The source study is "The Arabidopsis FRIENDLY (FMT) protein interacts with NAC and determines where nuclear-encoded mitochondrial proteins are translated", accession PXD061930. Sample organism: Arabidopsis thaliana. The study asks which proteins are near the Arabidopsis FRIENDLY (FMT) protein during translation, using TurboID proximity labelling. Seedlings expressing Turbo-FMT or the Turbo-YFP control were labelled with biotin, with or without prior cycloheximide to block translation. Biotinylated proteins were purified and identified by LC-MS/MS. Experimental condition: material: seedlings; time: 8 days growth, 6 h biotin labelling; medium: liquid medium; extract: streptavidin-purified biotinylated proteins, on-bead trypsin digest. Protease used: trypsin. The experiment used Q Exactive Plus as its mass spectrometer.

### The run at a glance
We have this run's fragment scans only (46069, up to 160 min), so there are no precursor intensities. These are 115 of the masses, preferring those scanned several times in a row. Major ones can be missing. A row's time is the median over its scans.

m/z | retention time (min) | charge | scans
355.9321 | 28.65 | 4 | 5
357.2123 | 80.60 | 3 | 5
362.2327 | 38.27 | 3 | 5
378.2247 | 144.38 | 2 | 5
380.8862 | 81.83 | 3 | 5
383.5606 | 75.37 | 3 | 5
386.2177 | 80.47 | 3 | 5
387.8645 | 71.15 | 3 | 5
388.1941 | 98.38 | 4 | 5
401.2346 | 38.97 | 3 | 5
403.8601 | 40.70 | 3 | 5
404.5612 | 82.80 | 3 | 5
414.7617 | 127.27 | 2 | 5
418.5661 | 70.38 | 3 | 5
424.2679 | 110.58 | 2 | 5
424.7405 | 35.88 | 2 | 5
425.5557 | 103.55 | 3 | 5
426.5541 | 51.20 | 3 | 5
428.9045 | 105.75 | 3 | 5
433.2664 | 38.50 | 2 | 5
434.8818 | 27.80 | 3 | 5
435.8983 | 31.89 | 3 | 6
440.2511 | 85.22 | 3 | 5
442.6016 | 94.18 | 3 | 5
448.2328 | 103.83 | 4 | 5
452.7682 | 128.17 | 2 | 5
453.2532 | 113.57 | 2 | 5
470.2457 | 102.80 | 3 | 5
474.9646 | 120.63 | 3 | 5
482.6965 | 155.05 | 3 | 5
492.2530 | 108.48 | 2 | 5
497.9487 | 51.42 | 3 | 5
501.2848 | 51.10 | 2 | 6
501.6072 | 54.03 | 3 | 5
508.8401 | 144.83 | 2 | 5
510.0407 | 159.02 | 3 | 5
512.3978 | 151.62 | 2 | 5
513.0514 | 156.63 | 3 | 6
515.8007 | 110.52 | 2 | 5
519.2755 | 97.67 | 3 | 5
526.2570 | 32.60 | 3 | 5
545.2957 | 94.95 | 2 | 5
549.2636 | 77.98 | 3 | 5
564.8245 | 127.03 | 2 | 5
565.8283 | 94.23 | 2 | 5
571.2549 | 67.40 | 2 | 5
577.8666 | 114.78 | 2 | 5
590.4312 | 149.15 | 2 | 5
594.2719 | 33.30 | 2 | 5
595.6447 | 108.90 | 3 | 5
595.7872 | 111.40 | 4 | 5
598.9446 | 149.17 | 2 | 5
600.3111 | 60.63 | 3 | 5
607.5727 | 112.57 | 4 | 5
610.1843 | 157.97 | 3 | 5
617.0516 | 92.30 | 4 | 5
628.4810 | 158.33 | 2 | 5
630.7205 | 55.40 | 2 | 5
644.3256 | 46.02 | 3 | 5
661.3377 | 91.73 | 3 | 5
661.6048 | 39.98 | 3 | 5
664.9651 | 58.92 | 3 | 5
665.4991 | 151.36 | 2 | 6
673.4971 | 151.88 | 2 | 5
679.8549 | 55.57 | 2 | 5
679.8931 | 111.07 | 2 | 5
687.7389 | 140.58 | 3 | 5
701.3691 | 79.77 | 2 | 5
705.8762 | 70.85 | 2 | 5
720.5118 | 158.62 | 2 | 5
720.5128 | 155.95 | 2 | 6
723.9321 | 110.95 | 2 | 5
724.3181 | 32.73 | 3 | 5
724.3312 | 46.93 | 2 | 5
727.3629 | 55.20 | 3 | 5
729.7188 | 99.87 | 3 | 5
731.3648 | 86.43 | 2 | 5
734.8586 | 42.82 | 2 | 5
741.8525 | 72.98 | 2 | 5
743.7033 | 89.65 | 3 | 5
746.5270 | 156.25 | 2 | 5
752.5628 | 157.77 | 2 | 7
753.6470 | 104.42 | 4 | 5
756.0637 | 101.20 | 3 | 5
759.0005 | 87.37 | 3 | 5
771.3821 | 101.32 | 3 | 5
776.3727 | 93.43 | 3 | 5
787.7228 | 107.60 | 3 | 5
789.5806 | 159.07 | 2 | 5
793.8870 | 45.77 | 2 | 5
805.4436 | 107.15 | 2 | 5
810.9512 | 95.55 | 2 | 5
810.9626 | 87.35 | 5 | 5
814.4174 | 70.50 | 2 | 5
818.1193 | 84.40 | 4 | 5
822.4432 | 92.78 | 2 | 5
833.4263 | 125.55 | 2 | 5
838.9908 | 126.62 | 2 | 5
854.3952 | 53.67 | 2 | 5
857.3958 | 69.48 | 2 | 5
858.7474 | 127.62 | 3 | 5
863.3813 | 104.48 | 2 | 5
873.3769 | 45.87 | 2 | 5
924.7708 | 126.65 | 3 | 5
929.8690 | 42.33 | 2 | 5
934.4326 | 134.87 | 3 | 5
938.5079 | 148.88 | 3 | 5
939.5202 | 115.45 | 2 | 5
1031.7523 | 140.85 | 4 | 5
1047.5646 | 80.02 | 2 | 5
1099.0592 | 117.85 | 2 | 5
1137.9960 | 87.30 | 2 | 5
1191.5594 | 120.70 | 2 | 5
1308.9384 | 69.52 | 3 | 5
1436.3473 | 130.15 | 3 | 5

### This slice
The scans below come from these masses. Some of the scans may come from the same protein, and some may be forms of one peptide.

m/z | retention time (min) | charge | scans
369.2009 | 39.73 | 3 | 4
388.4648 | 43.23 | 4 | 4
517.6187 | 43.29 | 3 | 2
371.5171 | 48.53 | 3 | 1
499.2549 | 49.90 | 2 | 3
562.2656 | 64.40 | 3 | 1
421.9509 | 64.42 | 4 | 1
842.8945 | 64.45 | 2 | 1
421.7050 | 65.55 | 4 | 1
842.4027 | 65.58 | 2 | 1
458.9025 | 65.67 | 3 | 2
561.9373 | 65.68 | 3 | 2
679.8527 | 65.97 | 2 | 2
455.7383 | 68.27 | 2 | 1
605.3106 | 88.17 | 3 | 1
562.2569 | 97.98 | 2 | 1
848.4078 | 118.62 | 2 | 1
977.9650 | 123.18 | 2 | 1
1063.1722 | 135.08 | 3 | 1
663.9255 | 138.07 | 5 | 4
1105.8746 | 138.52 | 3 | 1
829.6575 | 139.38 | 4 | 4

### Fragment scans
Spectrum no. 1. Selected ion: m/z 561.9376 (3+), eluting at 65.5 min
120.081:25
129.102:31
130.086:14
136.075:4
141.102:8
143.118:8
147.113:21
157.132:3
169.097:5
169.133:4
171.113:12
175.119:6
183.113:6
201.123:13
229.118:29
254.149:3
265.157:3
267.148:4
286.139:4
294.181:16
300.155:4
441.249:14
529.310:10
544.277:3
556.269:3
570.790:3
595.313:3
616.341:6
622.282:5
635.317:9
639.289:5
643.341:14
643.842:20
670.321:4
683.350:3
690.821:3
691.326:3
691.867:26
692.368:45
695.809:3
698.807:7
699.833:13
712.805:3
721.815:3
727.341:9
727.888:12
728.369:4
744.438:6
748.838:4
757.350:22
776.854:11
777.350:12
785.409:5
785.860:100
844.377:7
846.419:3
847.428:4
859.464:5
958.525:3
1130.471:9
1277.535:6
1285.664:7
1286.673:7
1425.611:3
Fragment assignments: 120.081 [Imm-F], 129.102 [y_1-H2O], 130.086 [y_1-NH3], 143.118 [a_2], 147.113 [y_1], 171.113 [b_2], 286.139 [b_3], 294.181 [y_2], 441.249 [y_3], 556.269 [y_4], 570.790 [y_9(2+)], 622.282 [b_11(2+)], 635.317 [y_10(2+)], 670.321 [y_5], 690.821 [y_11-H2O(2+)], 691.326 [y_11-NH3(2+)], 695.809 [b_12(2+)], 699.833 [y_11(2+)], 727.341 [y_6], 748.838 [y_12-NH3(2+)], 757.350 [y_12(2+)], 776.854 [y_13-H2O(2+)], 777.350 [y_13-NH3(2+)], 785.860 [y_13(2+)]
Potential peptides:
* LGDEEREKGNDFFK - 0.50
* IGDEEREKGNDFFK - 0.50
The I/L forms fit the peaks equally well.
Protein: Hsp70-Hsp90 organizing protein 1 (HOP1, Q9LNB6) (or a close relative)
Further peaks fit a co-eluting peptide: LDAPPTEVDKSPGSIR [z=3] - 175.119 [y_1], 229.118 [b_2], 300.155 [b_3], 529.310 [y_5], 616.341 [y_6], 744.438 [y_7], 859.464 [y_8], 958.525 [y_9]

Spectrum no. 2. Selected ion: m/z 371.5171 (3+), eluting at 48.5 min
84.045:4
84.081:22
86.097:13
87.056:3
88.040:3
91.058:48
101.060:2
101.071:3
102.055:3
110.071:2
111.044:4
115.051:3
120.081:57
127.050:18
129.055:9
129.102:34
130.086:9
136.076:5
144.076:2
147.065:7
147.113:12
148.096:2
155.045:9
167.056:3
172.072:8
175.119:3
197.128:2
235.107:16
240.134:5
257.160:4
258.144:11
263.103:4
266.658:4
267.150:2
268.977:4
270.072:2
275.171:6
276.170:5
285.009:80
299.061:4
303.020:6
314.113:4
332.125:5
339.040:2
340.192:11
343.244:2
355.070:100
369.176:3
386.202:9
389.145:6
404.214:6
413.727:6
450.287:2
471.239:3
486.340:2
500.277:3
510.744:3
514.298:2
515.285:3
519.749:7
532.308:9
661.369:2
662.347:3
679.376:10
Fragment assignments: 84.045 [Imm-E-H2O], 84.081 [Imm-K-NH3], 87.056 [Imm-N], 88.040 [Imm-D], 101.071 [Imm-Q], 102.055 [Imm-E], 120.081 [Imm-F], 129.102 [y_1-H2O], 130.086 [y_1-NH3], 144.076 [a_2], 147.113 [y_1], 155.045 [b_2-NH3], 172.072 [b_2], 257.160 [y_2-H2O], 258.144 [y_2-NH3], 266.658 [y_4(2+)], 270.072 [b_3-NH3], 275.171 [y_2], 340.192 [y_5(2+)], 386.202 [y_3-H2O], 404.214 [y_3], 413.727 [y_6(2+)], 471.239 [y_7(2+)], 514.298 [y_4-H2O], 515.285 [y_4-NH3], 519.749 [y_8-NH3(2+)], 532.308 [y_4], 661.369 [y_5-H2O], 662.347 [y_5-NH3], 679.376 [y_5]
Potential peptides:
* GNDFFKEQK - 0.99
Protein: Hsp70-Hsp90 organizing protein 1 (HOP1, Q9LNB6) (or a close relative)

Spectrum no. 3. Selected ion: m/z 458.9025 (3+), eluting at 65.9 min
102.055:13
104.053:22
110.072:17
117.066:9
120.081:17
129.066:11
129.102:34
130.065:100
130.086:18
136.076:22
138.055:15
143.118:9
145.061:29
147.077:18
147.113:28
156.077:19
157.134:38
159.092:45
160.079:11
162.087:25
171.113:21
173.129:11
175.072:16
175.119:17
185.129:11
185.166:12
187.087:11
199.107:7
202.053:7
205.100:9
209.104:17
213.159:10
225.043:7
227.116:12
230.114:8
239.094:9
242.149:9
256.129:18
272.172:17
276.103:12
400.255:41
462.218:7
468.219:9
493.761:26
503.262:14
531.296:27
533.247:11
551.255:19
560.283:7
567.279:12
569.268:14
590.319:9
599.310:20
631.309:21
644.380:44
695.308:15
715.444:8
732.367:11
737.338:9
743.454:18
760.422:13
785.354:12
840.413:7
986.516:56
Fragment assignments: 102.055 [Imm-E], 104.053 [Imm-M], 129.102 [y_1-H2O], 130.086 [y_1-NH3], 143.118 [a_2], 147.113 [y_1], 171.113 [b_2], 242.149 [b_3], 276.103 [internal GAM[Oxidation]], 462.218 [y_4], 493.761 [y_9(2+)], 567.279 [y_10(2+)], 590.319 [y_5], 599.310 [y_12-CH4SO(2+)], 631.309 [y_12(2+)], 760.422 [y_7], 986.516 [y_9]
Potential peptides:
* LGAM[Oxidation]PEGLKDAEK - 0.99
Protein: Hsp70-Hsp90 organizing protein 1 (HOP1, Q9LNB6) (or a close relative)
Further peaks fit a co-eluting peptide: SSVLMPGVK [z=2] - 175.072 [b_2], 400.255 [y_4], 531.296 [y_5], 644.380 [y_6], 743.454 [y_7]

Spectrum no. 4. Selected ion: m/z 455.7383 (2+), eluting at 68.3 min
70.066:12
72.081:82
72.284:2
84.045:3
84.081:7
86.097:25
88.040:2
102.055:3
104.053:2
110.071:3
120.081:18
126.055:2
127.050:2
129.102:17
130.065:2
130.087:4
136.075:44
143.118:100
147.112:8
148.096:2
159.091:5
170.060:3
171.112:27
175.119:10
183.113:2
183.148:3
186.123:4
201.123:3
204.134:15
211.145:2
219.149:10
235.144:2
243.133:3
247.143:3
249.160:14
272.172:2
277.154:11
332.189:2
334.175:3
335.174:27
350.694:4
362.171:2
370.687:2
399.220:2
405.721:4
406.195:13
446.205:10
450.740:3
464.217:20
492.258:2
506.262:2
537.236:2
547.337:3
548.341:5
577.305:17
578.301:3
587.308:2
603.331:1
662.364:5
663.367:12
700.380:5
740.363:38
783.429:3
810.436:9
Fragment assignments: 72.081 [Imm-V], 84.045 [Imm-E-H2O], 84.081 [Imm-K-NH3], 86.097 [Imm-L/I], 102.055 [Imm-E], 104.053 [Imm-M], 129.102 [y_1-H2O], 130.087 [y_1-NH3], 136.075 [Imm-Y], 143.118 [a_2], 147.112 [y_1], 171.112 [b_2], 186.123 [y_2-H2O], 204.134 [y_2], 243.133 [internal LE], 249.160 [internal YL-CO], 277.154 [internal YL], 334.175 [b_3], 335.174 [y_3], 362.171 [y_6-NH3(2+)], 370.687 [y_6(2+)], 406.195 [internal YLE], 446.205 [y_4-H2O], 464.217 [y_4], 537.236 [internal YLEM], 577.305 [y_5], 740.363 [y_6]
Potential peptides:
* AVYLEMGK - 0.99
Protein: Hsp70-Hsp90 organizing protein 1 (HOP1, Q9LNB6) (or a close relative)

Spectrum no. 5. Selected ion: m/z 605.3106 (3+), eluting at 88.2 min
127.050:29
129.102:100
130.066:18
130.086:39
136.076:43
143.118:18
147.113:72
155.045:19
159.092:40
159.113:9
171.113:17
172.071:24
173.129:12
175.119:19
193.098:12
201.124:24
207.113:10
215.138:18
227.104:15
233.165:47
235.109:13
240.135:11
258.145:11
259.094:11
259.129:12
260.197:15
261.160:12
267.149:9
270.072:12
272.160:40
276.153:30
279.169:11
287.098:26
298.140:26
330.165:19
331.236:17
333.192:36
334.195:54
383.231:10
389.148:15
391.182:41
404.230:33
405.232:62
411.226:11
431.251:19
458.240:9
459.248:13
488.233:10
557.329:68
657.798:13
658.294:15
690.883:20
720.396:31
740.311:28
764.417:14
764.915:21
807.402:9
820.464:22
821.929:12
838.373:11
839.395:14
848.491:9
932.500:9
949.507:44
Relative to scan 2, the neutral mass is about 701.38 Da heavier. Shared peaks include that scan's b_2 and y_1. Moved by the same mass, divided by the ion's charge: scan 2's y_5(2+) to 690.883 (y_11(2+) here), y_6(2+) to 764.417 (y_12(2+) here), y_7(2+) to 821.929 (y_13(2+) here).
Fragment assignments: 129.102 [y_1-H2O], 130.086 [y_1-NH3], 136.076 [Imm-Y], 147.113 [y_1], 155.045 [b_2-NH3], 172.071 [b_2], 260.197 [y_2], 270.072 [b_3-NH3], 279.169 [y_5(2+)], 287.098 [b_3], 298.140 [internal PEA], 331.236 [y_3], 411.226 [internal PEAI], 557.329 [y_5], 690.883 [y_11(2+)], 720.396 [y_6], 764.417 [y_12(2+)], 764.915 [y_12(2+) M+1], 821.929 [y_13(2+)], 838.373 [b_7], 848.491 [y_7]
Potential peptides:
* GNDFFKEQKYPEAIK - 0.99
Protein: Hsp70-Hsp90 organizing protein 1 (HOP1, Q9LNB6)

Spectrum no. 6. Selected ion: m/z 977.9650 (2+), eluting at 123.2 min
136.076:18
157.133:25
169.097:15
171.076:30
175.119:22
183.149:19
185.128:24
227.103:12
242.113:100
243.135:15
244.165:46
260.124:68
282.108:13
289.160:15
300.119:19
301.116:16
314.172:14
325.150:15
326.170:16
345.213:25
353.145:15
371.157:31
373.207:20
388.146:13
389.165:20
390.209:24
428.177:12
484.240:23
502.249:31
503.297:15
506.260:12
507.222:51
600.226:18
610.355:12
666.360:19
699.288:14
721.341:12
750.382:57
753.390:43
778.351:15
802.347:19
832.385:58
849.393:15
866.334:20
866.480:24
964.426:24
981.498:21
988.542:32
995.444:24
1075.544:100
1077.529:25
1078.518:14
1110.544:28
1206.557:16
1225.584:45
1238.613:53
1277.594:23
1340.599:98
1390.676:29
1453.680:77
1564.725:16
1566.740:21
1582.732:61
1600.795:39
Fragment assignments: 136.076 [Imm-Y], 157.133 [internal AI-CO], 171.076 [b_2-H2O], 175.119 [y_1], 185.128 [internal AI], 242.113 [b_3-H2O], 243.135 [internal IE], 260.124 [b_3], 289.160 [y_2], 314.172 [internal AIE], 345.213 [a_4], 373.207 [b_4], 390.209 [y_3], 484.240 [b_5-H2O], 502.249 [b_5], 503.297 [y_4], 666.360 [y_5], 753.390 [y_6], 866.480 [y_7], 981.498 [y_8], 1110.544 [y_9], 1225.584 [y_10], 1340.599 [y_11], 1453.680 [y_12], 1564.725 [y_13-H2O], 1582.732 [y_13]
Potential peptides:
* STAIEIDDEDISYLTNR - 0.99
Protein: Hsp70-Hsp90 organizing protein 1 (HOP1, Q9LNB6)

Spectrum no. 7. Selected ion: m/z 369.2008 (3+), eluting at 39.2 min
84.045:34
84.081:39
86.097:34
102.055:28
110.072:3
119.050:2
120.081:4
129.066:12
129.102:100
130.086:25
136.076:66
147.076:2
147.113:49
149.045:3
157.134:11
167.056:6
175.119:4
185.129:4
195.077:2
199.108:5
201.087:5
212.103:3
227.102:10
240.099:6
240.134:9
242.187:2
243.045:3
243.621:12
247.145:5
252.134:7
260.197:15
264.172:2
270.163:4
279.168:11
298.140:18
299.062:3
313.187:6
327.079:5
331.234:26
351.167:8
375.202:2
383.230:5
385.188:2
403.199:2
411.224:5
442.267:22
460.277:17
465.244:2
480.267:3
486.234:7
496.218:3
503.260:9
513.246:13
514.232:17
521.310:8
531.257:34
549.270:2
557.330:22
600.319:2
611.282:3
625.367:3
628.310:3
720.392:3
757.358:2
Compared with scan 5, the neutral mass is about 708.33 Da lighter. The peaks in common include that scan's y_1, y_2, y_3, y_5, y_5(2+) and y_6.
Fragment assignments: 84.045 [Imm-E-H2O], 84.081 [Imm-K-NH3], 86.097 [Imm-L/I], 102.055 [a_1], 129.102 [y_1-H2O], 130.086 [y_1-NH3], 136.076 [Imm-Y], 147.113 [y_1], 157.134 [internal AI-CO], 185.129 [internal AI], 199.108 [internal PE-CO], 201.087 [internal EA], 227.102 [internal PE], 240.099 [b_2-H2O], 242.187 [y_2-H2O], 260.197 [y_2], 270.163 [y_5-H2O(2+)], 279.168 [y_5(2+)], 298.140 [internal PEA], 331.234 [y_3], 411.224 [internal PEAI], 442.267 [y_4-H2O], 460.277 [y_4], 480.267 [y_8-NH3(2+)], 531.257 [b_4-H2O], 549.270 [b_4], 557.330 [y_5], 628.310 [b_5-H2O], 720.392 [y_6], 757.358 [b_6-H2O]
Potential peptides:
* EQKYPEAIK - 0.99
Protein: Hsp70-Hsp90 organizing protein 1 (HOP1, Q9LNB6)

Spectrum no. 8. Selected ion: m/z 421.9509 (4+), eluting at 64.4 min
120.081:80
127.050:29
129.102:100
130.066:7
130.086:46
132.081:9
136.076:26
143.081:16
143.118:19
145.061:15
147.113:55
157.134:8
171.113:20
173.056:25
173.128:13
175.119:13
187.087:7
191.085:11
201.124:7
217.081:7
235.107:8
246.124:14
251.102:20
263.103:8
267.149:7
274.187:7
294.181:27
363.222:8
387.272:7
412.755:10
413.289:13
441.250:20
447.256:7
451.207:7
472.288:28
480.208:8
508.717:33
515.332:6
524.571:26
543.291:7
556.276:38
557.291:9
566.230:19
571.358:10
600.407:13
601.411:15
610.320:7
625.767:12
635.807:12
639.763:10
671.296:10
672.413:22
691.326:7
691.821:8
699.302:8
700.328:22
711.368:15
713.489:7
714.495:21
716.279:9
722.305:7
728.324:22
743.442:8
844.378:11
Fragment assignments: 120.081 [Imm-F], 129.102 [y_1-H2O], 130.086 [y_1-NH3], 143.118 [a_2], 147.113 [y_1], 171.113 [b_2], 294.181 [y_2], 441.250 [y_3], 524.571 [y_13(3+)], 543.291 [internal EREK], 556.276 [y_4], 635.807 [y_10(2+)], 671.296 [y_5], 691.326 [y_11-H2O(2+)], 691.821 [y_11-NH3(2+)], 700.328 [b_6], 728.324 [y_6]
Potential peptides:
* LGDEEREKGN[Deamidated]DFFK - 0.50
* IGDEEREKGN[Deamidated]DFFK - 0.50
The I/L forms fit the peaks equally well.
Protein: Hsp70-Hsp90 organizing protein 1 (HOP1, Q9LNB6) (or a close relative)

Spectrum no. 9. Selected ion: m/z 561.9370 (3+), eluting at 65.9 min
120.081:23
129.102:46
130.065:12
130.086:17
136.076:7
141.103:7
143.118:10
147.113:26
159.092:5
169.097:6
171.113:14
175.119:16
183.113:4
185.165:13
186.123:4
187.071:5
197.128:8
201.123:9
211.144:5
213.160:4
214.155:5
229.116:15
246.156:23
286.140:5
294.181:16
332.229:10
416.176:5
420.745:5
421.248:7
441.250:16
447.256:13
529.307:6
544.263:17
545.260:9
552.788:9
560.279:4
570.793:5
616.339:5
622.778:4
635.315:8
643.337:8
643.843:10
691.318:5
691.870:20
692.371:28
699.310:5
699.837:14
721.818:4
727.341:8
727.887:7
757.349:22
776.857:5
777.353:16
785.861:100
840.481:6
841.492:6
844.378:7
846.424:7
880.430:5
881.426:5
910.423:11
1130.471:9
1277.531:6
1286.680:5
Fragment assignments: 120.081 [Imm-F], 129.102 [y_1-H2O], 130.086 [y_1-NH3], 143.118 [a_2], 147.113 [y_1], 171.113 [b_2], 186.123 [internal KG], 286.140 [b_3], 294.181 [y_2], 441.250 [y_3], 570.793 [y_9(2+)], 635.315 [y_10(2+)], 691.318 [y_11-NH3(2+)], 699.837 [y_11(2+)], 727.341 [y_6], 757.349 [y_12(2+)], 776.857 [y_13-H2O(2+)], 777.353 [y_13-NH3(2+)], 785.861 [y_13(2+)]
Potential peptides:
* LGDEEREKGNDFFK - 0.50
* IGDEEREKGNDFFK - 0.50
The I/L forms fit the peaks equally well.
Protein: Hsp70-Hsp90 organizing protein 1 (HOP1, Q9LNB6) (or a close relative)

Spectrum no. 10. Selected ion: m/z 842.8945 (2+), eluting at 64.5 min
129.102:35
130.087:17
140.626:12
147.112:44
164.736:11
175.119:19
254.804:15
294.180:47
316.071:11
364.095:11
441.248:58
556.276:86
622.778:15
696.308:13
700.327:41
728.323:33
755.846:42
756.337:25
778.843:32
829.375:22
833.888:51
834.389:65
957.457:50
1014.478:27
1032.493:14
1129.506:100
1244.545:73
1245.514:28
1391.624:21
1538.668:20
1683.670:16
Fragment assignments: 129.102 [y_1-H2O], 130.087 [y_1-NH3], 147.112 [y_1], 294.180 [y_2], 441.248 [y_3], 556.276 [y_4], 622.778 [b_11(2+)], 696.308 [b_12(2+)], 700.327 [b_6], 728.323 [y_6], 829.375 [b_7], 833.888 [precursor-H2O(2+)], 834.389 [precursor-NH3(2+)], 957.457 [b_8], 1014.478 [b_9], 1129.506 [b_10], 1244.545 [b_11], 1391.624 [b_12], 1538.668 [b_13]
Potential peptides:
* LGDEEREKGN[Deamidated]DFFK - 0.50
* IGDEEREKGN[Deamidated]DFFK - 0.50
The I/L forms fit the peaks equally well.
Protein: Hsp70-Hsp90 organizing protein 1 (HOP1, Q9LNB6) (or a close relative)

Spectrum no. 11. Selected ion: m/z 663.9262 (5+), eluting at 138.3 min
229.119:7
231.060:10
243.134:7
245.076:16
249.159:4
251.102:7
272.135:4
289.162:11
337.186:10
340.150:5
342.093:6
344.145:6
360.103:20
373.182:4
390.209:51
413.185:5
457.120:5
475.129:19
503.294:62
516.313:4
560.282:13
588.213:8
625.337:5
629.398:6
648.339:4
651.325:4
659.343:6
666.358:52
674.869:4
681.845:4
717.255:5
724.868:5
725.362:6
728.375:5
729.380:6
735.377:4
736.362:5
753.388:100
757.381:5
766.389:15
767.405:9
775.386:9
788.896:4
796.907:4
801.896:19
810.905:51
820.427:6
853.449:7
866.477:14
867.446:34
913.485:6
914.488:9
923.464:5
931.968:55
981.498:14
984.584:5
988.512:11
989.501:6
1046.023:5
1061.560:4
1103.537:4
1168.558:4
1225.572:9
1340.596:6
Relative to scan 6, this peptide measures about 1360.68 Da heavier. Shared peaks include scan 6's y_3, y_4, y_5, y_6, y_7, y_8, y_10 and y_11.
Fragment assignments: 229.119 [internal ID], 231.060 [internal DD], 243.134 [internal IE], 245.076 [internal DE], 251.102 [internal YS], 272.135 [y_2-NH3], 289.162 [y_2], 342.093 [internal DDE-H2O], 344.145 [internal IDD], 360.103 [internal DDE], 373.182 [y_3-NH3], 390.209 [y_3], 475.129 [internal DDED], 503.294 [y_4], 648.339 [b_5], 659.343 [b_17(3+)], 666.358 [y_5], 724.868 [b_12(2+)], 735.377 [y_6-H2O], 736.362 [y_6-NH3], 753.388 [y_6], 775.386 [b_13(2+)], 801.896 [b_14-H2O(2+)], 810.905 [b_14(2+)], 820.427 [b_7], 866.477 [y_7], 867.446 [b_15(2+)], 923.464 [b_16-NH3(2+)], 931.968 [b_16(2+)], 981.498 [y_8], 988.512 [b_17(2+)], 1046.023 [b_18(2+)], 1061.560 [b_9], 1103.537 [b_19(2+)], 1225.572 [y_10], 1340.596 [y_11]
Potential peptides:
* KKDFETAIQHYSTAIEIDDEDISYLTNR - 0.99
Protein: Hsp70-Hsp90 organizing protein 1 (HOP1, Q9LNB6)

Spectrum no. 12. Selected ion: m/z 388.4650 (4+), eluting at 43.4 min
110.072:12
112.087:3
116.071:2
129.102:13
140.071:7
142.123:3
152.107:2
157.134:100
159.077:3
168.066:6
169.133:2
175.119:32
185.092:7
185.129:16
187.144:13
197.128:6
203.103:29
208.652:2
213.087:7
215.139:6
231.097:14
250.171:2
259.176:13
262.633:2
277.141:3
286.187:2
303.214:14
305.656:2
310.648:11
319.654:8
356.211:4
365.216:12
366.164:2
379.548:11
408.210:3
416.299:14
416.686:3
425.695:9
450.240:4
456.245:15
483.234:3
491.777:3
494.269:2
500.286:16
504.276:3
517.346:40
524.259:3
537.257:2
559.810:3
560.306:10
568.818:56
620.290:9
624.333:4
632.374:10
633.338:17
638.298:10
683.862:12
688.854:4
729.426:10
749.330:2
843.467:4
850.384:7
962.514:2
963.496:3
Fragment assignments: 110.072 [Imm-H], 112.087 [Imm-R-NH3], 157.134 [a_2], 175.119 [y_1], 185.092 [internal PD-CO], 185.129 [b_2], 187.144 [internal LT-CO], 197.128 [internal LT-H2O], 203.103 [internal TE-CO], 208.652 [y_3(2+)], 213.087 [internal PD], 215.139 [internal LT], 231.097 [internal TE], 250.171 [y_4-H2O(2+)], 259.176 [y_4(2+)], 286.187 [y_2-NH3], 303.214 [y_2], 356.211 [y_6-H2O(2+)], 365.216 [y_6(2+)], 379.548 [y_9(3+)], 408.210 [internal HRN], 416.299 [y_3], 456.245 [y_11(3+)], 483.234 [internal RNPD], 491.777 [y_8-NH3(2+)], 500.286 [y_8(2+)], 517.346 [y_4], 524.259 [internal TEHR], 559.810 [y_9-H2O(2+)], 560.306 [y_9-NH3(2+)], 568.818 [y_9(2+)], 624.333 [y_10-H2O(2+)], 632.374 [y_5], 633.338 [y_10(2+)], 683.862 [y_11(2+)], 729.426 [y_6], 843.467 [y_7]
Potential peptides:
* ALTEHRNPDTLKR - 0.99
Protein: Hsp70-Hsp90 organizing protein 1 (HOP1, Q9LNB6)

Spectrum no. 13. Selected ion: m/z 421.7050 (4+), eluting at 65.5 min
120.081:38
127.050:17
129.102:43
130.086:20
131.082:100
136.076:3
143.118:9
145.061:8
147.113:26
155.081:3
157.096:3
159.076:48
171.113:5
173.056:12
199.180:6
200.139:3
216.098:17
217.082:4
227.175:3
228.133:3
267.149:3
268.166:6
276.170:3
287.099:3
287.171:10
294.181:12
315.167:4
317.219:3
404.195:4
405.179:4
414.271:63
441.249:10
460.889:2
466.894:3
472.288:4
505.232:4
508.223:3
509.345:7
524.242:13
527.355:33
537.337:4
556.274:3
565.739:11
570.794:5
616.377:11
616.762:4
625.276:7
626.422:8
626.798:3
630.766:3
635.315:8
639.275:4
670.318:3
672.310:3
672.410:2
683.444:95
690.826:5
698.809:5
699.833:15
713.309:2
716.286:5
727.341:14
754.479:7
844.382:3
Fragment assignments: 120.081 [Imm-F], 129.102 [y_1-H2O], 130.086 [y_1-NH3], 143.118 [a_2], 147.113 [y_1], 171.113 [b_2], 276.170 [y_2-H2O], 287.099 [internal GND], 294.181 [y_2], 441.249 [y_3], 466.894 [y_11(3+)], 505.232 [y_12(3+)], 524.242 [y_13(3+)], 556.274 [y_4], 570.794 [y_9(2+)], 626.798 [y_10-NH3(2+)], 635.315 [y_10(2+)], 670.318 [y_5], 690.826 [y_11-H2O(2+)], 699.833 [y_11(2+)], 727.341 [y_6]
Potential peptides:
* LGDEEREKGNDFFK - 0.50
* IGDEEREKGNDFFK - 0.50
The I/L forms fit the peaks equally well.
Protein: Hsp70-Hsp90 organizing protein 1 (HOP1, Q9LNB6) (or a close relative)
Further peaks fit a co-eluting peptide: SAGVLPGIK [z=2] - 159.076 [b_2], 216.098 [b_3], 315.167 [b_4], 317.219 [y_3], 414.271 [y_4], 527.355 [y_5], 626.422 [y_6], 683.444 [y_7], 754.479 [y_8]

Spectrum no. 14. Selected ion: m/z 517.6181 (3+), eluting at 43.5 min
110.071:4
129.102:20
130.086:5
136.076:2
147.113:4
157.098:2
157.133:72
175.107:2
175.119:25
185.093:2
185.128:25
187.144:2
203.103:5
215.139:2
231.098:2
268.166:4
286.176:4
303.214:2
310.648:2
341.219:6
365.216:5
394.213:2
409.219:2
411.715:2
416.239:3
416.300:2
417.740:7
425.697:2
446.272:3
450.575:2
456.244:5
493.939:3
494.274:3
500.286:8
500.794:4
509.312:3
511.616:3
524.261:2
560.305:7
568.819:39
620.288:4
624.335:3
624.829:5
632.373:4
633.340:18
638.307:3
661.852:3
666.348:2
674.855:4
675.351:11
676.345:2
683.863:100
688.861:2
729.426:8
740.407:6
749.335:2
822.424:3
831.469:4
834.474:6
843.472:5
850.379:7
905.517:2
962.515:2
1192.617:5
Same neutral mass as scan 12, in a different charge state and at about the same time. The peaks in common include that scan's y_6, y_6(2+), y_7, y_8(2+), y_9(2+), y_10(2+), y_11(2+) and y_11(3+).
Fragment assignments: 110.071 [Imm-H], 157.133 [a_2], 175.119 [y_1], 185.128 [b_2], 187.144 [internal LT-CO], 203.103 [internal TE-CO], 215.139 [internal LT], 231.098 [internal TE], 268.166 [b_3-H2O], 286.176 [b_3], 303.214 [y_2], 365.216 [y_6(2+)], 411.715 [b_7(2+)], 416.300 [y_3], 456.244 [y_11(3+)], 493.939 [y_12(3+)], 494.274 [y_12(3+) M+1], 500.286 [y_8(2+)], 511.616 [precursor-H2O(3+)], 524.261 [internal TEHR], 560.305 [y_9-NH3(2+)], 568.819 [y_9(2+)], 624.335 [y_10-H2O(2+)], 632.373 [y_5], 633.340 [y_10(2+)], 674.855 [y_11-H2O(2+)], 675.351 [y_11-NH3(2+)], 683.863 [y_11(2+)], 688.861 [b_12(2+)], 729.426 [y_6], 740.407 [y_12(2+)], 822.424 [b_7], 843.472 [y_7]
Potential peptides:
* ALTEHRNPDTLKR - 0.99
Protein: Hsp70-Hsp90 organizing protein 1 (HOP1, Q9LNB6)

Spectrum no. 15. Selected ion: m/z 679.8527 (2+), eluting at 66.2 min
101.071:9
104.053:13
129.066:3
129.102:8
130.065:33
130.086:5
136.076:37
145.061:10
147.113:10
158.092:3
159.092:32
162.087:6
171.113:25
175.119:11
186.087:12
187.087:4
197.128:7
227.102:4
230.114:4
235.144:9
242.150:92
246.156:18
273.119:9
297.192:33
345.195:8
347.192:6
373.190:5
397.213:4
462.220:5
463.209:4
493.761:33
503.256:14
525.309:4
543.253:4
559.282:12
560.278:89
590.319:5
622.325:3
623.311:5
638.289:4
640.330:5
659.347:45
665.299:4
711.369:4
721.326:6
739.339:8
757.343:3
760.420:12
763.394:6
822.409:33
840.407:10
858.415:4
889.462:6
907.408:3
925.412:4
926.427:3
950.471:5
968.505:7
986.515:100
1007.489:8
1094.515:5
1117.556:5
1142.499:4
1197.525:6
Relative to scan 3, the neutral mass is about 15.99 Da lighter. The peaks in common include scan 3's b_2, b_3, y_1, y_4, y_5, y_7, y_9 and y_9(2+). Shifted by that mass, divided by the ion's charge: scan 3's y_10(2+) to 559.282, y_12(2+) to 623.311.
Fragment assignments: 104.053 [Imm-M], 129.102 [y_1-H2O], 130.086 [y_1-NH3], 147.113 [y_1], 171.113 [b_2], 242.150 [b_3], 345.195 [a_4], 347.192 [y_3], 373.190 [b_4], 462.220 [y_4], 493.761 [y_9(2+)], 559.282 [y_10(2+)], 590.319 [y_5], 623.311 [y_12(2+)], 640.330 [internal PEGLKD], 760.420 [y_7], 889.462 [y_8], 968.505 [y_9-H2O], 986.515 [y_9], 1117.556 [y_10]
Potential peptides:
* LGAMPEGLKDAEK - 0.99
Protein: Hsp70-Hsp90 organizing protein 1 (HOP1, Q9LNB6) (or a close relative)

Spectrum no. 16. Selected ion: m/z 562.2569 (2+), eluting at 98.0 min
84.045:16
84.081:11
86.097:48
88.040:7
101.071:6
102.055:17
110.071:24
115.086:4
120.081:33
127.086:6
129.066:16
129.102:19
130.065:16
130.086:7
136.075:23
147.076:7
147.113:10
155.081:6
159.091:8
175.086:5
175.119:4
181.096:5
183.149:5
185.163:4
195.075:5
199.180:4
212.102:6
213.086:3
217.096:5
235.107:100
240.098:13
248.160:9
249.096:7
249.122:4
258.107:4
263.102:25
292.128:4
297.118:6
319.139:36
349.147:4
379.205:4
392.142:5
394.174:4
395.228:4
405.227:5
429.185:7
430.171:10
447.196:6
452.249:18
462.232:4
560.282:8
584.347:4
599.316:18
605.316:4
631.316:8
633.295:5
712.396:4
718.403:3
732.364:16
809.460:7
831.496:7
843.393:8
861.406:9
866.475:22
Fragment assignments: 84.045 [Imm-E-H2O], 86.097 [Imm-L/I], 88.040 [a_1], 101.071 [Imm-Q], 102.055 [Imm-E], 110.071 [Imm-H], 120.081 [Imm-F], 136.075 [Imm-Y], 235.107 [a_2], 263.102 [b_2], 319.139 [y_2], 379.205 [internal IQH], 392.142 [b_3], 429.185 [y_3-H2O], 430.171 [y_3-NH3], 447.196 [y_3], 560.282 [y_4], 631.316 [y_5], 732.364 [y_6], 843.393 [y_7-H2O], 861.406 [y_7]
Potential peptides:
* DFETAIQHY - 0.99
Protein: Hsp70-Hsp90 organizing protein 1 (HOP1, Q9LNB6) (or a close relative)

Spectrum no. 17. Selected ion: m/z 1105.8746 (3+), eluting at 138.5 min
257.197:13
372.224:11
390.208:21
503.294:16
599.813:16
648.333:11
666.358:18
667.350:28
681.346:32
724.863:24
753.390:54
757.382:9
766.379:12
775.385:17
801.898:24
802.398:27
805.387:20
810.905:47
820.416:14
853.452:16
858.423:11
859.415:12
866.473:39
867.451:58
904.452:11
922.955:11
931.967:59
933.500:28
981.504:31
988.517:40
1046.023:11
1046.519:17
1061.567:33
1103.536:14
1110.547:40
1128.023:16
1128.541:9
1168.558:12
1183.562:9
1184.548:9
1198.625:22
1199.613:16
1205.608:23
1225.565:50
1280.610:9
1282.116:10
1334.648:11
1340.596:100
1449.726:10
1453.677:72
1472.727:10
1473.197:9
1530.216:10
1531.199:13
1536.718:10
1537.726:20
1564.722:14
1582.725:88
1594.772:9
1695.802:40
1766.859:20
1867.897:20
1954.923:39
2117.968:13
Same neutral mass as scan 11, at another charge and at about the same time. The peaks in common include scan 11's y_3, y_4, y_5, y_6, y_7, y_8, y_10 and y_11.
Fragment assignments: 257.197 [b_2], 372.224 [b_3], 390.208 [y_3], 503.294 [y_4], 599.813 [b_10(2+)], 648.333 [b_5], 666.358 [y_5], 681.346 [b_11(2+)], 724.863 [b_12(2+)], 753.390 [y_6], 766.379 [b_13-H2O(2+)], 775.385 [b_13(2+)], 801.898 [b_14-H2O(2+)], 802.398 [b_7-H2O], 810.905 [b_14(2+)], 820.416 [b_7], 866.473 [y_7], 867.451 [b_15(2+)], 922.955 [b_16-H2O(2+)], 931.967 [b_16(2+)], 933.500 [b_8], 981.504 [y_8], 988.517 [b_17(2+)], 1046.023 [b_18(2+)], 1046.519 [b_18(2+) M+1], 1061.567 [b_9], 1103.536 [b_19(2+)], 1110.547 [y_9], 1128.023 [y_19(2+)], 1183.562 [y_20-NH3(2+)], 1198.625 [b_10], 1225.565 [y_10], 1282.116 [b_22(2+)], 1334.648 [y_23(2+)], 1340.596 [y_11], 1453.677 [y_12], 1530.216 [y_26(2+)], 1564.722 [y_13-H2O], 1582.725 [y_13], 1695.802 [y_14], 1766.859 [y_15], 1867.897 [y_16], 1954.923 [y_17], 2117.968 [y_18]
Potential peptides:
* KKDFETAIQHYSTAIEIDDEDISYLTNR - 0.99
Protein: Hsp70-Hsp90 organizing protein 1 (HOP1, Q9LNB6)

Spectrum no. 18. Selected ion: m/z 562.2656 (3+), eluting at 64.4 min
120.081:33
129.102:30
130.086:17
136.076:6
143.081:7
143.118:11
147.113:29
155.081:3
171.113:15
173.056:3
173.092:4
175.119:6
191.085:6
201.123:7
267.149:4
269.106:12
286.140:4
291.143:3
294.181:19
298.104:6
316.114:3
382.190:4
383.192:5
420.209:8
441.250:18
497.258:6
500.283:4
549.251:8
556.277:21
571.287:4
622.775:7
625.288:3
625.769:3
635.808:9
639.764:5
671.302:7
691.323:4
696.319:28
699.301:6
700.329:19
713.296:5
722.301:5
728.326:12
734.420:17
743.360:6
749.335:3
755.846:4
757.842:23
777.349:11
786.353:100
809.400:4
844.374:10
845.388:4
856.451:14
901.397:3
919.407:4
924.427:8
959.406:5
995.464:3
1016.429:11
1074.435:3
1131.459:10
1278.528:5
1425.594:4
Fragment assignments: 120.081 [Imm-F], 129.102 [y_1-H2O], 130.086 [y_1-NH3], 143.118 [a_2], 147.113 [y_1], 171.113 [b_2], 173.056 [internal GD], 286.140 [b_3], 294.181 [y_2], 441.250 [y_3], 556.277 [y_4], 571.287 [y_9(2+)], 622.775 [b_11(2+)], 635.808 [y_10(2+)], 671.302 [y_5], 691.323 [y_11-H2O(2+)], 700.329 [b_6], 728.326 [y_6], 749.335 [y_12-NH3(2+)], 757.842 [y_12(2+)], 777.349 [y_13-H2O(2+)], 786.353 [y_13(2+)]
Potential peptides:
* LGDEEREKGN[Deamidated]DFFK - 0.50
* IGDEEREKGN[Deamidated]DFFK - 0.50
The I/L forms fit the peaks equally well.
Protein: Hsp70-Hsp90 organizing protein 1 (HOP1, Q9LNB6) (or a close relative)

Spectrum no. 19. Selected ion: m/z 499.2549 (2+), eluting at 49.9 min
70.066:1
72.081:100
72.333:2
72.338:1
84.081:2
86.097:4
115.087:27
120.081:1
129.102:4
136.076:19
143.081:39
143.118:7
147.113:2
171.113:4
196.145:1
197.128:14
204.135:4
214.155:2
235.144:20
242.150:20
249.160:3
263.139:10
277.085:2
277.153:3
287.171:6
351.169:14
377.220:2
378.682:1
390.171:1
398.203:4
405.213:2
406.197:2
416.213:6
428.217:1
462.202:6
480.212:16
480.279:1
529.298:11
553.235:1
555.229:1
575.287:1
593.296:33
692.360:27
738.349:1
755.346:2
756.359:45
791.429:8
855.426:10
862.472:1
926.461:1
Fragment assignments: 72.081 [Imm-V], 84.081 [Imm-K-NH3], 86.097 [Imm-L/I], 115.087 [a_2], 129.102 [y_1-H2O], 136.076 [Imm-Y], 143.081 [b_2], 143.118 [internal AV-CO], 147.113 [y_1], 171.113 [internal AV], 204.135 [y_2], 214.155 [a_3], 235.144 [internal VY-CO], 242.150 [b_3], 249.160 [internal YL-CO], 263.139 [internal VY], 277.085 [internal EM[Oxidation]], 277.153 [internal YL], 287.171 [y_3-CH4SO], 351.169 [y_3], 377.220 [a_4], 378.682 [y_6(2+)], 390.171 [internal LEM[Oxidation]], 405.213 [b_4], 406.197 [internal YLE], 416.213 [y_4-CH4SO], 428.217 [y_7(2+)], 462.202 [y_4-H2O], 480.212 [y_4], 529.298 [y_5-CH4SO], 553.235 [internal YLEM[Oxidation]], 575.287 [y_5-H2O], 593.296 [y_5], 692.360 [y_6-CH4SO], 738.349 [y_6-H2O], 756.359 [y_6], 791.429 [y_7-CH4SO], 855.426 [y_7], 862.472 [y_8-CH4SO], 926.461 [y_8]
Potential peptides:
* AAVYLEM[Oxidation]GK - 0.99
Protein: Hsp70-Hsp90 organizing protein 1 (HOP1, Q9LNB6) (or a close relative)

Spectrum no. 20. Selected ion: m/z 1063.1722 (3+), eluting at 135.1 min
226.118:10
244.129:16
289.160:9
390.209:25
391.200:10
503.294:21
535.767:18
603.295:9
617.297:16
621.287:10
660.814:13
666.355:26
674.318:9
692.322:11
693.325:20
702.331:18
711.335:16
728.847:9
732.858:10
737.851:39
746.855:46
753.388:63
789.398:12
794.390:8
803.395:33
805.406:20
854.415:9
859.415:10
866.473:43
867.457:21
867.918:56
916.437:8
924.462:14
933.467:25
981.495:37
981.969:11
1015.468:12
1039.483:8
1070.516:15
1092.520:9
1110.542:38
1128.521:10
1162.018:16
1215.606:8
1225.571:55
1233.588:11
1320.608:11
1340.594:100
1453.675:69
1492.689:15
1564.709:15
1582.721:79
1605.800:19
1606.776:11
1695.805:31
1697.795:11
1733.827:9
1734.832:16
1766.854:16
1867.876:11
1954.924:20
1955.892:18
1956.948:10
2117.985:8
Against scan 11, this peptide measures about 128.10 Da lighter. The peaks in common include scan 11's y_3, y_4, y_5, y_6, y_7, y_8, y_10 and y_11. Moved by the same mass, divided by the ion's charge: scan 11's b_7 to 692.322 (b_6 here), b_9 to 933.467 (b_8 here), b_12(2+) to 660.814 (b_11(2+) here), b_13(2+) to 711.335 (b_12(2+) here), b_14(2+) to 746.855 (b_13(2+) here).
Fragment assignments: 226.118 [b_2-H2O], 244.129 [b_2], 289.160 [y_2], 390.209 [y_3], 391.200 [b_3], 503.294 [y_4], 535.767 [b_9(2+)], 617.297 [b_10(2+)], 621.287 [b_5], 660.814 [b_11(2+)], 666.355 [y_5], 674.318 [b_6-H2O], 692.322 [b_6], 702.331 [b_12-H2O(2+)], 711.335 [b_12(2+)], 737.851 [b_13-H2O(2+)], 746.855 [b_13(2+)], 753.388 [y_6], 794.390 [b_14-H2O(2+)], 803.395 [b_14(2+)], 805.406 [b_7], 859.415 [b_15-NH3(2+)], 866.473 [y_7], 867.918 [b_15(2+)], 916.437 [b_8-NH3], 924.462 [b_16(2+)], 933.467 [b_8], 981.495 [y_8], 981.969 [b_17(2+)], 1039.483 [b_18(2+)], 1070.516 [b_9], 1092.520 [y_9-H2O], 1110.542 [y_9], 1225.571 [y_10], 1233.588 [b_10], 1320.608 [b_11], 1340.594 [y_11], 1453.675 [y_12], 1492.689 [b_13], 1564.709 [y_13-H2O], 1582.721 [y_13], 1605.800 [b_14], 1695.805 [y_14], 1734.832 [b_15], 1766.854 [y_15], 1867.876 [y_16], 1954.924 [y_17], 2117.985 [y_18]
Potential peptides:
* KDFETAIQHYSTAIEIDDEDISYLTNR - 0.99
Protein: Hsp70-Hsp90 organizing protein 1 (HOP1, Q9LNB6)

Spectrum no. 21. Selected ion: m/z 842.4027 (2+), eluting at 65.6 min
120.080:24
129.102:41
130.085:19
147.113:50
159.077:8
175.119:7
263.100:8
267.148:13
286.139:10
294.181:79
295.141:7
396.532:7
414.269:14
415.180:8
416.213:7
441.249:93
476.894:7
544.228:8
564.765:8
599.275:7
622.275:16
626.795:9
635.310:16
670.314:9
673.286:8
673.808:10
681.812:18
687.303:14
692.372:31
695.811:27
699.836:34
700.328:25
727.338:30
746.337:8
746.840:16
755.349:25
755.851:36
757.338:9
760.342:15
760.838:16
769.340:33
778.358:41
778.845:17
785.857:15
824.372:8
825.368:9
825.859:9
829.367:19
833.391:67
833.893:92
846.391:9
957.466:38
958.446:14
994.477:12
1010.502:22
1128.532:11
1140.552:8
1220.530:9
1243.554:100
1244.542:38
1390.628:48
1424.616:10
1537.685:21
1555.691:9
Fragment assignments: 120.080 [Imm-F], 129.102 [y_1-H2O], 130.085 [y_1-NH3], 147.113 [y_1], 263.100 [internal DF], 267.148 [internal FF-CO], 286.139 [b_3], 294.181 [y_2], 295.141 [internal FF], 415.180 [b_4], 441.249 [y_3], 544.228 [b_5], 564.765 [b_10(2+)], 622.275 [b_11(2+)], 626.795 [y_10-NH3(2+)], 635.310 [y_10(2+)], 670.314 [y_5], 687.303 [b_12-NH3(2+)], 695.811 [b_12(2+)], 699.836 [y_11(2+)], 700.328 [b_6], 727.338 [y_6], 757.338 [y_12(2+)], 760.342 [b_13-H2O(2+)], 760.838 [b_13-NH3(2+)], 769.340 [b_13(2+)], 785.857 [y_13(2+)], 829.367 [b_7], 833.391 [precursor-H2O(2+)], 833.893 [precursor-NH3(2+)], 957.466 [b_8], 1128.532 [b_10], 1243.554 [b_11], 1390.628 [b_12], 1537.685 [b_13]
Potential peptides:
* LGDEEREKGNDFFK - 0.50
* IGDEEREKGNDFFK - 0.50
The I/L forms fit the peaks equally well.
Protein: Hsp70-Hsp90 organizing protein 1 (HOP1, Q9LNB6) (or a close relative)

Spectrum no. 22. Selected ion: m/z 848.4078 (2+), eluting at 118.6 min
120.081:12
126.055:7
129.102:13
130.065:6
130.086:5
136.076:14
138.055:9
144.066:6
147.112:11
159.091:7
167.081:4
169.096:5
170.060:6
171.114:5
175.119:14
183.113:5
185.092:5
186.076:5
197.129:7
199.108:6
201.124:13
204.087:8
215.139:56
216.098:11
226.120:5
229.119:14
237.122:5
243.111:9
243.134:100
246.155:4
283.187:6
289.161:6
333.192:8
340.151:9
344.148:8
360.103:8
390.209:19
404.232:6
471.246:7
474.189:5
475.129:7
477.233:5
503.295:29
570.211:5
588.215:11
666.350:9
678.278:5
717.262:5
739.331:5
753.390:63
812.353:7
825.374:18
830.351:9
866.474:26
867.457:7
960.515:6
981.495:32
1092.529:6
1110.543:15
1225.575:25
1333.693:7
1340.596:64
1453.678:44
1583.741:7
Against scan 6, the neutral mass is about 259.11 Da lighter. The peaks in common include scan 6's y_5, y_6, y_7, y_8, y_9, y_10, y_11 and y_12. Shifted by that mass: that scan's b_5 to 243.134 (b_2 here).
Fragment assignments: 136.076 [Imm-Y], 175.119 [y_1], 183.113 [internal IS-H2O], 201.124 [internal IS], 215.139 [a_2], 216.098 [internal TN], 229.119 [internal ID], 243.134 [b_2], 289.161 [y_2], 360.103 [internal DDE], 390.209 [y_3], 471.246 [b_4], 475.129 [internal DDED], 503.295 [y_4], 666.350 [y_5], 753.390 [y_6], 830.351 [b_7], 866.474 [y_7], 981.495 [y_8], 1092.529 [y_9-H2O], 1110.543 [y_9], 1225.575 [y_10], 1340.596 [y_11], 1453.678 [y_12]
Potential peptides:
* IEIDDEDISYLTNR - 0.99
Protein: Hsp70-Hsp90 organizing protein 1 (HOP1, Q9LNB6)

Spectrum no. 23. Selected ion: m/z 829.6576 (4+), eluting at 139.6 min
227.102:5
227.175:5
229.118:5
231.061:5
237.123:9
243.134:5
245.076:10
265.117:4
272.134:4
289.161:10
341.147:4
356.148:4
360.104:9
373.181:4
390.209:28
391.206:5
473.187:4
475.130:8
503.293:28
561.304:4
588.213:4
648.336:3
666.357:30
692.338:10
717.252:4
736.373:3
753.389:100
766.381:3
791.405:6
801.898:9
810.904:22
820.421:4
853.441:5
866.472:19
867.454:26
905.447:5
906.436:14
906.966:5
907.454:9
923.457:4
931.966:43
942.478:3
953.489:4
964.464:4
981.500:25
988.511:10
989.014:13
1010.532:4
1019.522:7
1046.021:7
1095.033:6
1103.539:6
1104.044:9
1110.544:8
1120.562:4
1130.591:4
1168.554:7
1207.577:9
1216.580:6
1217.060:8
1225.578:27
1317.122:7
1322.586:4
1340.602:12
The same neutral mass as scan 17, in a different charge state. Shared peaks include scan 17's y_4, y_5, y_6, y_7, y_8, y_9, y_10 and y_11.
Fragment assignments: 229.118 [internal ID], 231.061 [internal DD], 243.134 [internal IE], 245.076 [internal DE], 272.134 [y_2-NH3], 289.161 [y_2], 360.104 [internal DDE], 373.181 [y_3-NH3], 390.209 [y_3], 473.187 [internal EIDD], 475.130 [internal DDED], 503.293 [y_4], 648.336 [b_5], 666.357 [y_5], 753.389 [y_6], 766.381 [b_13-H2O(2+)], 801.898 [b_14-H2O(2+)], 810.904 [b_14(2+)], 820.421 [b_7], 866.472 [y_7], 867.454 [b_15(2+)], 923.457 [b_16-NH3(2+)], 931.966 [b_16(2+)], 964.464 [y_8-NH3], 981.500 [y_8], 988.511 [b_17(2+)], 989.014 [b_17(2+) M+1], 1046.021 [b_18(2+)], 1095.033 [b_19-NH3(2+)], 1103.539 [b_19(2+)], 1104.044 [b_19(2+) M+1], 1110.544 [y_9], 1217.060 [b_21-NH3(2+)], 1225.578 [y_10], 1317.122 [b_23-NH3(2+)], 1322.586 [y_11-H2O], 1340.602 [y_11]
Potential peptides:
* KKDFETAIQHYSTAIEIDDEDISYLTNR - 0.99
Protein: Hsp70-Hsp90 organizing protein 1 (HOP1, Q9LNB6)

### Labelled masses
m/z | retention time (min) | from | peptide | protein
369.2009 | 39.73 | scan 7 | EQKYPEAIK | HOP1
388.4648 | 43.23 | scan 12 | ALTEHRNPDTLKR | HOP1
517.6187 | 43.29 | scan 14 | ALTEHRNPDTLKR | HOP1
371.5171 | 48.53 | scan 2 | GNDFFKEQK | HOP1 (or a close relative)
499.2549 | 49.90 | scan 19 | AAVYLEM[Oxidation]GK | HOP1 (or a close relative)
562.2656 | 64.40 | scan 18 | LGDEEREKGN[Deamidated]DFFK (I or L uncertain) | HOP1 (or a close relative)
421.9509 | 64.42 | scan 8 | LGDEEREKGN[Deamidated]DFFK (I or L uncertain) | HOP1 (or a close relative)
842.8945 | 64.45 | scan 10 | LGDEEREKGN[Deamidated]DFFK (I or L uncertain) | HOP1 (or a close relative)
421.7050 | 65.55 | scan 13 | LGDEEREKGNDFFK (I or L uncertain) | HOP1 (or a close relative)
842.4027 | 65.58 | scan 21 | LGDEEREKGNDFFK (I or L uncertain) | HOP1 (or a close relative)
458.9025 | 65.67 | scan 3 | LGAM[Oxidation]PEGLKDAEK | HOP1 (or a close relative)
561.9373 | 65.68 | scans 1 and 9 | LGDEEREKGNDFFK (I or L uncertain) | HOP1 (or a close relative)
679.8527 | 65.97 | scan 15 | LGAMPEGLKDAEK | HOP1 (or a close relative)
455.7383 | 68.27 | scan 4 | AVYLEMGK | HOP1 (or a close relative)
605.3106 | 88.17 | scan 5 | GNDFFKEQKYPEAIK | HOP1
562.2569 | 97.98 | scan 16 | DFETAIQHY | HOP1 (or a close relative)
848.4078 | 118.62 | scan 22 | IEIDDEDISYLTNR | HOP1
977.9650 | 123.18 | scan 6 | STAIEIDDEDISYLTNR | HOP1
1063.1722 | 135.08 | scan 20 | KDFETAIQHYSTAIEIDDEDISYLTNR | HOP1
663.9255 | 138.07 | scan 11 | KKDFETAIQHYSTAIEIDDEDISYLTNR | HOP1
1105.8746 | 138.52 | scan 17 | KKDFETAIQHYSTAIEIDDEDISYLTNR | HOP1
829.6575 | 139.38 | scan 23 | KKDFETAIQHYSTAIEIDDEDISYLTNR | HOP1

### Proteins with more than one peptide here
- Scans 1, 2, 3, 4, 5, 6, 7, 8, 9, 10, 11, 12, 13, 14, 15, 16, 17, 18, 19, 20, 21, 22 and 23: 13 peptides of Hsp70-Hsp90 organizing protein 1 (HOP1, Q9LNB6). These scans cover residues 257-293, 349-361, 382-404 and 430-442 of its 572 residues. 6 of the peptides could also come from a close relative.